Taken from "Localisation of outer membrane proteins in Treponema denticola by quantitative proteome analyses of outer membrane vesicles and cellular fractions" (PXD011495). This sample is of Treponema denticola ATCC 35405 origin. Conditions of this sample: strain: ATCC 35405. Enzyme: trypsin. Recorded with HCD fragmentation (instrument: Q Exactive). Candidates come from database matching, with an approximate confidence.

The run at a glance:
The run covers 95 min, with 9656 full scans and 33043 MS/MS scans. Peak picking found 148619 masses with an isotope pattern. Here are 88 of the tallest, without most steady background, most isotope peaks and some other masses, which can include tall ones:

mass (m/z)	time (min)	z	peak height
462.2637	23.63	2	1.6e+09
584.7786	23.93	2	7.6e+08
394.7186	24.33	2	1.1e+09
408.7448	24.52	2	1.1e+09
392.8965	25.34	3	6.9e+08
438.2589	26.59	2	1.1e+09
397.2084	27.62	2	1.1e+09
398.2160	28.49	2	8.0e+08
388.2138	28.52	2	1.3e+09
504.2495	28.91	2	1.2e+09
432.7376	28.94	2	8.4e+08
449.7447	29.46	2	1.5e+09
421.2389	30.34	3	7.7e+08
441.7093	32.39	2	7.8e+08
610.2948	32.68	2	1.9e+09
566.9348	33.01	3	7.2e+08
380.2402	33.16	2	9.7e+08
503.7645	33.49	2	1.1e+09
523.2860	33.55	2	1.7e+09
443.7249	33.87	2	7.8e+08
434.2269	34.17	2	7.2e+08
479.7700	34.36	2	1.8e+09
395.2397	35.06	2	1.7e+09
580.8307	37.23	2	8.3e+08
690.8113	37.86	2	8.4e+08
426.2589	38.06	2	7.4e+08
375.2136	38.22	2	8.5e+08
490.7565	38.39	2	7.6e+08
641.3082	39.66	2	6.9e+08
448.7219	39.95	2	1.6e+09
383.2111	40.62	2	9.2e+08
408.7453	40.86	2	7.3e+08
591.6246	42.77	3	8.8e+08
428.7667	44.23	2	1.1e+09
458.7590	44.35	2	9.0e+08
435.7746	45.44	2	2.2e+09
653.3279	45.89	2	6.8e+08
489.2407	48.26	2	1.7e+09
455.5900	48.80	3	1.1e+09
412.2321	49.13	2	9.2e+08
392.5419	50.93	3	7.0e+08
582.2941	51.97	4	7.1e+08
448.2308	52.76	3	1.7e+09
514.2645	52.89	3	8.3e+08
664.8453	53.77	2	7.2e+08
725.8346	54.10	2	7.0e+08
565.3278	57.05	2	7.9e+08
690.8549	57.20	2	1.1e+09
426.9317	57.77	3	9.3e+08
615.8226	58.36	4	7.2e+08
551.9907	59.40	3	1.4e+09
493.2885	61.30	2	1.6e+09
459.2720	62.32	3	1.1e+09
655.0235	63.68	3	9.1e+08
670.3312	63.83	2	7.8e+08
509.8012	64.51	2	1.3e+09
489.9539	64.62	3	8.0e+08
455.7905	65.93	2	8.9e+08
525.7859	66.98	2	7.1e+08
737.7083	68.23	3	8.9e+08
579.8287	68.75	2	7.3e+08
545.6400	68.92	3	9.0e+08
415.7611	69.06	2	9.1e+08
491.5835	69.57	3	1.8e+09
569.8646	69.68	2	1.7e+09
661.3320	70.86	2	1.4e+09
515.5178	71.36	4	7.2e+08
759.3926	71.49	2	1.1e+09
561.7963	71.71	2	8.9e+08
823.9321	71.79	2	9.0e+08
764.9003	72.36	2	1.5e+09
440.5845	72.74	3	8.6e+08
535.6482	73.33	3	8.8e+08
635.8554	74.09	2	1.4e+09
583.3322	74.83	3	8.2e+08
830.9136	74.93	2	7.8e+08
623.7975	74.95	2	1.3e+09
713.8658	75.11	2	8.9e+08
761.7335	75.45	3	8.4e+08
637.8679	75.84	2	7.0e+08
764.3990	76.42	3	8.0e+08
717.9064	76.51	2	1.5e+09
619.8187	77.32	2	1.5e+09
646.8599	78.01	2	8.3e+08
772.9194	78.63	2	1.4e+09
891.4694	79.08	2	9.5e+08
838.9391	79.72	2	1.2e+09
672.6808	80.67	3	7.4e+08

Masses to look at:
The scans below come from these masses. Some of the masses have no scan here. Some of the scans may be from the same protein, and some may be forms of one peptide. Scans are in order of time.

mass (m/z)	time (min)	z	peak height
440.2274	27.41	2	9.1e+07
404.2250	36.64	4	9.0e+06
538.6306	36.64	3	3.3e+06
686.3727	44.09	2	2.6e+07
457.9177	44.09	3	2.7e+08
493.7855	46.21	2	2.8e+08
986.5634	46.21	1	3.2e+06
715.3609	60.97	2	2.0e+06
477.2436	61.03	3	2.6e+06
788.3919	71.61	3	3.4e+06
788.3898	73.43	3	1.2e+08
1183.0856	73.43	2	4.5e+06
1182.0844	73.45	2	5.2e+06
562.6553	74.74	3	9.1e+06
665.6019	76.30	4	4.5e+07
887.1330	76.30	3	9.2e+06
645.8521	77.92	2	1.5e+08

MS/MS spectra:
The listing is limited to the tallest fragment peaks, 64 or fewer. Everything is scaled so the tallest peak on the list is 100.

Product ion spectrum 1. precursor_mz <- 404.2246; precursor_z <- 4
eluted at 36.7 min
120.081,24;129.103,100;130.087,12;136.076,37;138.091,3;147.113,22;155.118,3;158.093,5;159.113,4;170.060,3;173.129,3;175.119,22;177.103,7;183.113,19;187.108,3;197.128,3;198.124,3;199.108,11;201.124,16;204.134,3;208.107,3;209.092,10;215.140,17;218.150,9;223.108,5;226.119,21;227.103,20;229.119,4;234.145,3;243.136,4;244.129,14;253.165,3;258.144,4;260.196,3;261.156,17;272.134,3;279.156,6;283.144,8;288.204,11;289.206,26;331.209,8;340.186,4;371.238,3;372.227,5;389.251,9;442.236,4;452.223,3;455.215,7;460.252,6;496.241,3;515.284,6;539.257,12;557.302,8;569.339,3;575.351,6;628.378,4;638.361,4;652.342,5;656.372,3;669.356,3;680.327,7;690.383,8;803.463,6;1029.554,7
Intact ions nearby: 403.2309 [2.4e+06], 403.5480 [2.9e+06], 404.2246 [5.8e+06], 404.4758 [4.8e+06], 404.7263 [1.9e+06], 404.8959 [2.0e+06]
Top candidate: IEVDKPEIDSVKNK
Match confidence: secure, 99%
Other candidates: none close
Protein: Antigen, putative (TDE_2699, Q73J77)
Matched peaks:
- y1-H2O+, 129.10
- y1-NH3+, 130.09
- y1+, 147.11
- a2+, 215.14
- b2+, 243.14
- y2-NH3+, 244.13
- y2+, 261.16
- int. PEI, 340.19
- y3-H2O+, 371.24
- y3-NH3+, 372.23
- y3+, 389.25
- int. PEID, 455.22
- y9++, 515.28
- y5+, 575.35
- y6+, 690.38
- y7+, 803.46
- y9+, 1029.55

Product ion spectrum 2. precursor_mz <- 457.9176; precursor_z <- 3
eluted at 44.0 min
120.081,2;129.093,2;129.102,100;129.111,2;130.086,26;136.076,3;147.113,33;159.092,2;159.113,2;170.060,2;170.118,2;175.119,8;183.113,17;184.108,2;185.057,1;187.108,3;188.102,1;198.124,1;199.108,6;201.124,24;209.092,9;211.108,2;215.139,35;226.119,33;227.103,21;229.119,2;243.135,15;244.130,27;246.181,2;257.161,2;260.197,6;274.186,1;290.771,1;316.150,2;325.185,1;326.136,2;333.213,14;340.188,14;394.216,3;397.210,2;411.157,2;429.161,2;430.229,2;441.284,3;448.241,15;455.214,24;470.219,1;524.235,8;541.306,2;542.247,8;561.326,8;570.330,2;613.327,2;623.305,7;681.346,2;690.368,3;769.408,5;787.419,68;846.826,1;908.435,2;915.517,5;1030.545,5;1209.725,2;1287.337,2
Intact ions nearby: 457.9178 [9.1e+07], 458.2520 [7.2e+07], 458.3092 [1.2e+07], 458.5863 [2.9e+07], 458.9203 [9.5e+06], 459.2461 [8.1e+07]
Relative to scan 1, this peptide measures about 242.14 Da lighter. The peaks in common include scan 1's b2+ and y1+. Shifted by that mass, divided by the ion's charge: scan 1's y5+ to 333.21 (y3+ here), y6+ to 448.24 (y4+ here), y7+ to 561.33 (y5+ here), y9+ to 787.42 (y7+ here), y9++ to 394.22 (y7++ here).
Top candidate: IEVDKPEIDSVK
Match confidence: secure, 99%
Other candidates: none close
Protein: Antigen, putative (TDE_2699, Q73J77)
Matched peaks:
- y1-H2O+, 129.10
- y1-NH3+, 130.09
- y1+, 147.11
- a2+, 215.14
- b2+, 243.14
- y2+, 246.18
- int. IDS, 316.15
- y3+, 333.21
- int. PEI, 340.19
- y7++, 394.22
- b7-H2O++, 397.21
- y4-H2O+, 430.23
- y4+, 448.24
- int. PEID, 455.21
- int. PEIDS, 542.25
- y5+, 561.33
- y6+, 690.37
- y7-H2O+, 769.41
- y7+, 787.42
- y8+, 915.52
- y9+, 1030.55

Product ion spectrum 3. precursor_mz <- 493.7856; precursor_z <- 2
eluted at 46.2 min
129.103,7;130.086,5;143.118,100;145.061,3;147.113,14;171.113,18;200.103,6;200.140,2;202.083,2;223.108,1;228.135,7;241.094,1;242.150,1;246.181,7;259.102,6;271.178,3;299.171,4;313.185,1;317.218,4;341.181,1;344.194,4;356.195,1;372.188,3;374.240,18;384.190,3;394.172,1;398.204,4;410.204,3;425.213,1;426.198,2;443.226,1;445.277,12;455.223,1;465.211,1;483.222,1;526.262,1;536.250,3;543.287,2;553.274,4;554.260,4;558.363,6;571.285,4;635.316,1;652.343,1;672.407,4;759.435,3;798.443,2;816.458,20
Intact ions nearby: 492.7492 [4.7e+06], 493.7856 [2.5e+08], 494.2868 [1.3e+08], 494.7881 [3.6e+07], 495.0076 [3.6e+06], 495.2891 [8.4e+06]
Top candidate: GIGSNLAGAVK
Match confidence: secure, 99%
Other candidates: none close
Protein: Antigen, putative (TDE_2699, Q73J77)
Matched peaks:
- y1-H2O+, 129.10
- y1-NH3+, 130.09
- a2+, 143.12
- int. GS, 145.06
- y1+, 147.11
- b2+, 171.11
- int. AGA, 200.10
- a3+, 200.14
- int. SN, 202.08
- b3+, 228.14
- int. GSN-H2O, 241.09
- int. LAG, 242.15
- y2+, 246.18
- int. GSN, 259.10
- int. NLA, 299.17
- int. LAGA, 313.19
- y3+, 317.22
- int. NLAG, 356.20
- int. IGSN, 372.19
- y4+, 374.24
- y5+, 445.28
- y6+, 558.36
- b8-H2O+, 652.34
- y7+, 672.41
- y8+, 759.44
- y9-H2O+, 798.44
- y9+, 816.46

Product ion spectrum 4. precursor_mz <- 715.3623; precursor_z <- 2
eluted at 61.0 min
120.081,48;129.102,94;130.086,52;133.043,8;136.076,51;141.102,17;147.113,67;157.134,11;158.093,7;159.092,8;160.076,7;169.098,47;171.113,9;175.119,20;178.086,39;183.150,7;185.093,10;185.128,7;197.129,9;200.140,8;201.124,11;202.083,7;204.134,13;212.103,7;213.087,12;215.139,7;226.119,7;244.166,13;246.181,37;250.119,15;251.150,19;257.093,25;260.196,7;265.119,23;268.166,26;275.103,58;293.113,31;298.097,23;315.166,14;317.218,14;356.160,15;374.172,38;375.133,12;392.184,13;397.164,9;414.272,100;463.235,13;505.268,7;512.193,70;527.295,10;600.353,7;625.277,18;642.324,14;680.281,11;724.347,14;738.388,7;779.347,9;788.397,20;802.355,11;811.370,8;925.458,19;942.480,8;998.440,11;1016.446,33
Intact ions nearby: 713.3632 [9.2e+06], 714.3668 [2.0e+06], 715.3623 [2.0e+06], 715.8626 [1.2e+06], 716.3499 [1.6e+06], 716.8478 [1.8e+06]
Top candidate: [+42.0106]-YSVIHC[+57.0215]VDPAVK
Match confidence: probable, 90%
Other candidates: none close
Protein: Antigen, putative (TDE_2699, Q73J77)
Matched peaks:
- y1-H2O+, 129.10
- y1-NH3+, 130.09
- imm C(cam), 133.04
- imm Y, 136.08
- int. PA-CO, 141.10
- y1+, 147.11
- int. PA, 169.10
- int. AV, 171.11
- a1+, 178.09
- int. DP-CO, 185.09
- int. DP, 213.09
- y2+, 246.18
- int. IH, 251.15
- a2+, 265.12
- int. PAV, 268.17
- b2-H2O+, 275.10
- b2+, 293.11
- int. HC[+57.0215], 298.10
- y3+, 317.22
- b3-H2O+, 374.17
- int. C[+57.0215]VD, 375.13
- b3+, 392.18
- int. HC[+57.0215]V, 397.16
- y4+, 414.27
- y8++, 463.24
- b4+, 505.27
- int. HC[+57.0215]VD, 512.19
- b5+, 642.32
- y7+, 788.40
- b6+, 802.36
- y8+, 925.46
- b8-H2O+, 998.44
- b8+, 1016.45

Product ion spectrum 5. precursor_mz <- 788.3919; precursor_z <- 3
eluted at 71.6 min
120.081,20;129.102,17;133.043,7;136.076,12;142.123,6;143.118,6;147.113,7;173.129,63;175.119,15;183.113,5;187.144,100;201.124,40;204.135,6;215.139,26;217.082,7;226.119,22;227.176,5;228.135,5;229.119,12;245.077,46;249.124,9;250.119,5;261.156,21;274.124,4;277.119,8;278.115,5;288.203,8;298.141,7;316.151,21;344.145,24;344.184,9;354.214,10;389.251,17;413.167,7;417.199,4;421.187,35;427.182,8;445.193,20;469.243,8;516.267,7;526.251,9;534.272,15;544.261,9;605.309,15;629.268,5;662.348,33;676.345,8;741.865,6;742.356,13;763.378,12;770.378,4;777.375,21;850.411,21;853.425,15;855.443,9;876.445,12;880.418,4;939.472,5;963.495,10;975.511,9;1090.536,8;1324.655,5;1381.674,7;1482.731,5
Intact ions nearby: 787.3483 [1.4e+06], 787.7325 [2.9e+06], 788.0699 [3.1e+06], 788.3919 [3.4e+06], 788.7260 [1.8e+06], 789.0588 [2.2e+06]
Top candidate: TIEFINYTGPHDVVDSADTIR
Match confidence: secure, 99%
Other candidates: none close
Protein: Antigen, putative (TDE_2699, Q73J77)
Matched peaks:
- imm F, 120.08
- imm Y, 136.08
- y1+, 175.12
- a2+, 187.14
- b2+, 215.14
- y2+, 288.20
- b3+, 344.18
- y3+, 389.25
- y6+, 662.35
- y14++, 741.87
- y7+, 777.38
- y8+, 876.45
- y16++, 880.42
- y9+, 975.51
- y10+, 1090.54
- y12+, 1324.66
- y13+, 1381.67
- y14+, 1482.73

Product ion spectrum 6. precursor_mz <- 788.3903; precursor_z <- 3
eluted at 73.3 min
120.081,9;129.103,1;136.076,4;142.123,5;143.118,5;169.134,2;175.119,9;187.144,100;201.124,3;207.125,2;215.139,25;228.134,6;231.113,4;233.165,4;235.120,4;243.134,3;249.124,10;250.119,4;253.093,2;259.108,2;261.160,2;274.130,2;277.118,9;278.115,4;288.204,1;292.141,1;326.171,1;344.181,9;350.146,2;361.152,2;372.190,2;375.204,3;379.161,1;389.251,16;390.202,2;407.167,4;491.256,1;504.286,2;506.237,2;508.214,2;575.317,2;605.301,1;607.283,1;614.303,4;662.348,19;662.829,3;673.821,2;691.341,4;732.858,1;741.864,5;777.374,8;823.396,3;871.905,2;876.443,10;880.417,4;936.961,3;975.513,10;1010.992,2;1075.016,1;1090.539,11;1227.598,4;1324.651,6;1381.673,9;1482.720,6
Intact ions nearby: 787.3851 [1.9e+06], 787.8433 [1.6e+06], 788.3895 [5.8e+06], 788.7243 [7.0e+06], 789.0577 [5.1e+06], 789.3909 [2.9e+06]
The same precursor as scan 5, but 2 min later. Shared peaks include scan 5's y8+, y9+, y10+, y12+, y13+, y14+, y14++ and y16++.
Top candidate: TIEFINYTGPHDVVDSADTIR
Match confidence: secure, 99%
Other candidates: none close
Protein: Antigen, putative (TDE_2699, Q73J77)
Matched peaks:
- imm F, 120.08
- imm Y, 136.08
- y1+, 175.12
- a2+, 187.14
- int. PH-CO, 207.13
- b2+, 215.14
- int. IN, 228.13
- int. FI-CO, 233.17
- int. PH, 235.12
- int. IE, 243.13
- int. EF-CO, 249.12
- int. NY-CO, 250.12
- int. HD, 253.09
- int. EF-H2O, 259.11
- int. FI, 261.16
- int. EF, 277.12
- int. NY, 278.12
- y2+, 288.20
- int. GPH, 292.14
- b3-H2O+, 326.17
- b3+, 344.18
- int. PHD, 350.15
- int. NYT-H2O, 361.15
- int. IEF-H2O, 372.19
- int. FIN, 375.20
- int. NYT, 379.16
- y3+, 389.25
- int. IEF, 390.20
- int. GPHD, 407.17
- b4+, 491.26
- y5+, 575.32
- y11-H2O++, 605.30
- y11++, 614.30
- y6+, 662.35
- y12++, 662.83
- y13++, 691.34
- y14-H2O++, 732.86
- y14++, 741.86
- y7+, 777.37
- y15++, 823.40
- y16-NH3++, 871.91
- y8+, 876.44
- y16++, 880.42
- y17++, 936.96
- y9+, 975.51
- y19++, 1075.02
- y10+, 1090.54
- y11+, 1227.60
- y12+, 1324.65
- y13+, 1381.67
- y14+, 1482.72

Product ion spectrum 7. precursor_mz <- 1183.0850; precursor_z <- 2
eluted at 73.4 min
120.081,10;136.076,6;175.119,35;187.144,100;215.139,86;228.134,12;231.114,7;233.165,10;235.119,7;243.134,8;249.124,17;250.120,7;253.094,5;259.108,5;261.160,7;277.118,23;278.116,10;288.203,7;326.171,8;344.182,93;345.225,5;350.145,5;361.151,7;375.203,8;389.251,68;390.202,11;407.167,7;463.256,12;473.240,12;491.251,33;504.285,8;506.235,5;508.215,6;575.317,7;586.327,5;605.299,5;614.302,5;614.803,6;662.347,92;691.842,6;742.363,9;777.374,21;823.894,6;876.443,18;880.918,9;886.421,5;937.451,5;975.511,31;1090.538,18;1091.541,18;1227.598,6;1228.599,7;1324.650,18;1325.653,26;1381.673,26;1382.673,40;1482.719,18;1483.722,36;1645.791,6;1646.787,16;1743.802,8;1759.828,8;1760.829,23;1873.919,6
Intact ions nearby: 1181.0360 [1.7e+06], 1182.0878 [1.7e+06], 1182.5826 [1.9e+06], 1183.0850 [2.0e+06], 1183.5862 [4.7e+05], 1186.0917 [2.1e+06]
Top candidate: TIEFINYTGPHDVVDSADTIR with an M+2 precursor
Match confidence: probable, 85%
Other candidates: TIEFIN[+0.9840]YTGPHDVVDSADTIR with an M+1 precursor - outside chance, 10%
The 1 Da shift has two readings: isotope or deamidation.
Protein: Antigen, putative (TDE_2699, Q73J77)
Matched peaks, assuming the first:
- imm F, 120.08
- imm Y, 136.08
- y1+, 175.12
- a2+, 187.14
- b2+, 215.14
- int. IN, 228.13
- int. FI-CO, 233.17
- int. PH, 235.12
- int. IE, 243.13
- int. EF-CO, 249.12
- int. NY-CO, 250.12
- int. HD, 253.09
- int. EF-H2O, 259.11
- int. FI, 261.16
- int. EF, 277.12
- int. NY, 278.12
- y2+, 288.20
- b3-H2O+, 326.17
- b3+, 344.18
- int. PHD, 350.15
- int. FIN, 375.20
- y3+, 389.25
- int. IEF, 390.20
- int. GPHD, 407.17
- a4+, 463.26
- b4-H2O+, 473.24
- b4+, 491.25
- y5+, 575.32
- b5-H2O+, 586.33
- y11-H2O++, 605.30
- y11++, 614.30
- y11++ isotope, 614.80
- y6+, 662.35
- y7+, 777.37
- y8+, 876.44
- b16-NH3++, 886.42
- y9+, 975.51
- y10+, 1090.54
- y10+ isotope, 1091.54
- y11+, 1227.60
- y11+ isotope, 1228.60
- y12+, 1324.65
- y12+ isotope, 1325.65
- y13+, 1381.67
- y13+ isotope, 1382.67
- y14+, 1482.72
- y14+ isotope, 1483.72
- y15+, 1645.79
- y15+ isotope, 1646.79
- y16+, 1759.83
- y16+ isotope, 1760.83

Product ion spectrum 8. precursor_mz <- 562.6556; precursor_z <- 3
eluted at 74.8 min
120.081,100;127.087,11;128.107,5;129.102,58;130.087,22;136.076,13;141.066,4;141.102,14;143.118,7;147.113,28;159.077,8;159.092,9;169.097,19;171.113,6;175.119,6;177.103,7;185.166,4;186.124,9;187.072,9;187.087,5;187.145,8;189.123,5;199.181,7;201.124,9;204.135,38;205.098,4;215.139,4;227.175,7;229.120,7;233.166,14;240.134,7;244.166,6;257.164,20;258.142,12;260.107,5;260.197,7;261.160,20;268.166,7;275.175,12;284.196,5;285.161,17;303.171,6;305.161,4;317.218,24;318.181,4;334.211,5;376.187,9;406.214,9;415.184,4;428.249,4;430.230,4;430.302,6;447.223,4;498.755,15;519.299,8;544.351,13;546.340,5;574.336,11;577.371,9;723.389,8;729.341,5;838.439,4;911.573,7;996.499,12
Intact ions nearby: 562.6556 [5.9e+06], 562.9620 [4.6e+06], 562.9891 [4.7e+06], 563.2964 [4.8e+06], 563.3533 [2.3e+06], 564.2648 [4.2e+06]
Top candidate: PAVKEGLDADIFIIGK
Match confidence: secure, 99%
Other candidates: none close
Protein: Antigen, putative (TDE_2699, Q73J77)
Matched peaks:
- imm F, 120.08
- y1-H2O+, 129.10
- y1-NH3+, 130.09
- a2+, 141.10
- y1+, 147.11
- b2+, 169.10
- y2-H2O+, 186.12
- y2+, 204.14
- b3+, 268.17
- int. IIG, 284.20
- y3+, 317.22
- int. DIF, 376.19
- int. EGLD, 415.18
- int. AVKE, 428.25
- y4+, 430.30
- int. ADIF, 447.22
- b10++, 498.76
- y5+, 577.37
- b10+, 996.50

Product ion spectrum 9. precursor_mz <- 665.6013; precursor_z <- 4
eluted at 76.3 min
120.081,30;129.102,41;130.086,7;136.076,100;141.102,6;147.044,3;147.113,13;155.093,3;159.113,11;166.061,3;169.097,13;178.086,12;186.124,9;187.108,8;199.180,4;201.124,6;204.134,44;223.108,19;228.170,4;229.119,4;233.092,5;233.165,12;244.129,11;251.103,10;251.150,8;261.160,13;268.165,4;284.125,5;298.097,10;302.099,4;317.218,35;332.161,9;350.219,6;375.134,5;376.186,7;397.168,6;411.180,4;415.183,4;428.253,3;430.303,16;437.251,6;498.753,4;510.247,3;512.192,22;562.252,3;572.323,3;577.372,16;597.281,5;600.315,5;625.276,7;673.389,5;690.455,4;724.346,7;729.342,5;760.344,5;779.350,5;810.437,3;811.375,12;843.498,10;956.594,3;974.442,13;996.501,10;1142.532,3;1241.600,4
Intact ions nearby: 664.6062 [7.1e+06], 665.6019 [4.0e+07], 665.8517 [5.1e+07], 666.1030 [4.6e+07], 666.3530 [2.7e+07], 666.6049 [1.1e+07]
Against scan 8, this peptide measures about 973.43 Da heavier. Shared peaks include that scan's y1+, y2+, y3+, y4+ and y5+. Shifted by that mass: that scan's b2+ to 1142.53 (b10+ here), b3+ to 1241.60 (b11+ here).
Top candidate: YSVIHC[+57.0215]VDPAVKEGLDADIFIIGK
Match confidence: secure, 99%
Other candidates: none close
Protein: Antigen, putative (TDE_2699, Q73J77)
Matched peaks:
- imm F, 120.08
- y1-H2O+, 129.10
- y1-NH3+, 130.09
- imm Y, 136.08
- int. PA-CO, 141.10
- y1+, 147.11
- y3++, 159.11
- int. PA, 169.10
- y2-H2O+, 186.12
- y2-NH3+, 187.11
- int. LD-CO, 201.12
- y2+, 204.13
- a2+, 223.11
- int. VK, 228.17
- int. LD, 229.12
- b2-H2O+, 233.09
- int. IF-CO, 233.17
- b2+, 251.10
- int. IH, 251.15
- int. IF, 261.16
- int. PAV, 268.17
- int. DPA, 284.13
- int. HC[+57.0215], 298.10
- int. DAD, 302.10
- y3+, 317.22
- b3-H2O+, 332.16
- int. VIH, 350.22
- int. C[+57.0215]VD, 375.13
- int. DIF, 376.19
- int. HC[+57.0215]V, 397.17
- int. IHC[+57.0215], 411.18
- int. EGLD, 415.18
- int. AVKE, 428.25
- y4+, 430.30
- int. SVIH, 437.25
- int. VIHC[+57.0215], 510.25
- int. HC[+57.0215]VD, 512.19
- y11-H2O++, 572.32
- y5+, 577.37
- b5+, 600.32
- y6+, 690.46
- b6+, 760.34
- b8+, 974.44
- b10+, 1142.53
- b11+, 1241.60

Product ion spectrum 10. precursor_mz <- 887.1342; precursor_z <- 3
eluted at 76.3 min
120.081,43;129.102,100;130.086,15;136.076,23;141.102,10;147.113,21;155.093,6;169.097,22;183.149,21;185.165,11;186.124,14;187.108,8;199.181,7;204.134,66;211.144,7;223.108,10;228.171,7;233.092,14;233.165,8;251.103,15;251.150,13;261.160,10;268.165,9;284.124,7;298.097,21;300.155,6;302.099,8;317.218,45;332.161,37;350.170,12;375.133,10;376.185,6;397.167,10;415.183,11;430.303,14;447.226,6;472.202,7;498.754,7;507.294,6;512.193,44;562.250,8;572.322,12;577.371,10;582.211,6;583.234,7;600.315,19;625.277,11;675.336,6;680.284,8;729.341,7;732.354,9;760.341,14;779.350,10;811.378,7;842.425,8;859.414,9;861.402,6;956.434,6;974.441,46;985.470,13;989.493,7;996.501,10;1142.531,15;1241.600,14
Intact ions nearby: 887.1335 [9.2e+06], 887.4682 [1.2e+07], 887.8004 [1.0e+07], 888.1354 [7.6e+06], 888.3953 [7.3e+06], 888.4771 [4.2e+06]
Same neutral mass as scan 9, in a different charge state and at about the same time. The peaks in common include that scan's b8+, b10+, b11+, y1+, y2+, y3+, y4+ and y5+.
Top candidate: YSVIHC[+57.0215]VDPAVKEGLDADIFIIGK
Match confidence: secure, 99%
Other candidates: none close
Protein: Antigen, putative (TDE_2699, Q73J77)
Matched peaks:
- imm F, 120.08
- y1-H2O+, 129.10
- y1-NH3+, 130.09
- imm Y, 136.08
- int. PA-CO, 141.10
- y1+, 147.11
- int. PA, 169.10
- y2-H2O+, 186.12
- y2-NH3+, 187.11
- y2+, 204.13
- a2+, 223.11
- int. VK, 228.17
- b2-H2O+, 233.09
- int. IF-CO, 233.17
- b2+, 251.10
- int. IH, 251.15
- int. IF, 261.16
- int. PAV, 268.17
- int. DPA, 284.12
- int. HC[+57.0215], 298.10
- int. EGL, 300.16
- int. DAD, 302.10
- y3+, 317.22
- b3-H2O+, 332.16
- b3+, 350.17
- int. C[+57.0215]VD, 375.13
- int. DIF, 376.19
- int. HC[+57.0215]V, 397.17
- int. EGLD, 415.18
- y4+, 430.30
- int. ADIF, 447.23
- int. HC[+57.0215]VD, 512.19
- y11-H2O++, 572.32
- y5+, 577.37
- b5+, 600.32
- a6+, 732.35
- b6+, 760.34
- b7+, 859.41
- b8-H2O+, 956.43
- b8+, 974.44
- b18++, 985.47
- b10+, 1142.53
- b11+, 1241.60

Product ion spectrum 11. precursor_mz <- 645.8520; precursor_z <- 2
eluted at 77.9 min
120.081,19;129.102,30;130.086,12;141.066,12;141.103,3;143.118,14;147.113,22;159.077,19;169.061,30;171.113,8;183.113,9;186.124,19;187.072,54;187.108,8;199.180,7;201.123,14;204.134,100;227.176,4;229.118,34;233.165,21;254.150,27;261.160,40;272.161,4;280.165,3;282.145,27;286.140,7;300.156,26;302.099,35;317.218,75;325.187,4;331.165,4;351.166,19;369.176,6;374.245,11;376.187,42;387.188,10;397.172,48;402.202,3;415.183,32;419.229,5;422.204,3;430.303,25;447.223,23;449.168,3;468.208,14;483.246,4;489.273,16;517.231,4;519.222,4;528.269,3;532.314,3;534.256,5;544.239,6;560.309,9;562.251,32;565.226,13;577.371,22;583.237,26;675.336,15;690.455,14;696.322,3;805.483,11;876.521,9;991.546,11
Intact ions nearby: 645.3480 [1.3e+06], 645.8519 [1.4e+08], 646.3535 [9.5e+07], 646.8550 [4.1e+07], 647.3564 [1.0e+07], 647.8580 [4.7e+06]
Relative to scan 8, the neutral mass is about 395.26 Da lighter. Shared peaks include scan 8's y1+, y2+, y3+, y4+ and y5+.
Top candidate: EGLDADIFIIGK
Match confidence: secure, 99%
Other candidates: none close
Protein: Antigen, putative (TDE_2699, Q73J77)
Matched peaks:
- imm F, 120.08
- y1-H2O+, 129.10
- y1-NH3+, 130.09
- int. GL-CO, 143.12
- y1+, 147.11
- a2+, 159.08
- b2-H2O+, 169.06
- int. GL, 171.11
- y2-H2O+, 186.12
- b2+, 187.07
- y2-NH3+, 187.11
- int. II-CO, 199.18
- int. LD-CO, 201.12
- y2+, 204.13
- int. II, 227.18
- int. LD, 229.12
- int. IF-CO, 233.17
- int. IF, 261.16
- a3+, 272.16
- b3-H2O+, 282.15
- int. GLD, 286.14
- b3+, 300.16
- int. DAD, 302.10
- y3+, 317.22
- int. IFI, 374.25
- int. DIF, 376.19
- a4+, 387.19
- b4-H2O+, 397.17
- b4+, 415.18
- y4+, 430.30
- int. ADIF, 447.22
- b5-H2O+, 468.21
- int. DIFI, 489.27
- y5+, 577.37
- b6-H2O+, 583.24
- y6+, 690.46
- b7-H2O+, 696.32
- y7+, 805.48
- y8+, 876.52
- y9+, 991.55

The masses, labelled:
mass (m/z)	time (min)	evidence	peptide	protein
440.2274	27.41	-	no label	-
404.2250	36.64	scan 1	IEVDKPEIDSVKNK	Antigen, putative (Q73J77)
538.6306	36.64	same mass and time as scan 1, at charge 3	IEVDKPEIDSVKNK	Antigen, putative (Q73J77)
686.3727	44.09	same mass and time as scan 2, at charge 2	IEVDKPEIDSVK	Antigen, putative (Q73J77)
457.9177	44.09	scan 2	IEVDKPEIDSVK	Antigen, putative (Q73J77)
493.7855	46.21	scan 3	GIGSNLAGAVK	Antigen, putative (Q73J77)
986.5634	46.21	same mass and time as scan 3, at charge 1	GIGSNLAGAVK	Antigen, putative (Q73J77)
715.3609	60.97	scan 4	[+42.0106]-YSVIHC[+57.0215]VDPAVK	Antigen, putative (Q73J77)
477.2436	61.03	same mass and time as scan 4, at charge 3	[+42.0106]-YSVIHC[+57.0215]VDPAVK	Antigen, putative (Q73J77)
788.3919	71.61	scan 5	TIEFINYTGPHDVVDSADTIR	Antigen, putative (Q73J77)
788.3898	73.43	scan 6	TIEFINYTGPHDVVDSADTIR	Antigen, putative (Q73J77)
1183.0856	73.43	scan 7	TIEFINYTGPHDVVDSADTIR with an M+2 precursor	Antigen, putative (Q73J77)
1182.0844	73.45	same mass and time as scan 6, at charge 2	TIEFINYTGPHDVVDSADTIR	Antigen, putative (Q73J77)
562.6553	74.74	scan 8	PAVKEGLDADIFIIGK	Antigen, putative (Q73J77)
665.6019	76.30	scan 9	YSVIHC[+57.0215]VDPAVKEGLDADIFIIGK	Antigen, putative (Q73J77)
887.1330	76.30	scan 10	YSVIHC[+57.0215]VDPAVKEGLDADIFIIGK	Antigen, putative (Q73J77)
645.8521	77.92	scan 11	EGLDADIFIIGK	Antigen, putative (Q73J77)

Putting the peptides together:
- Scans 1, 2, 3, 4, 5, 6, 7, 8, 9, 10 and 11: 8 peptides of Antigen, putative (TDE_2699, Q73J77). These scans cover residues 21-66 and 76-99 of its 555 residues.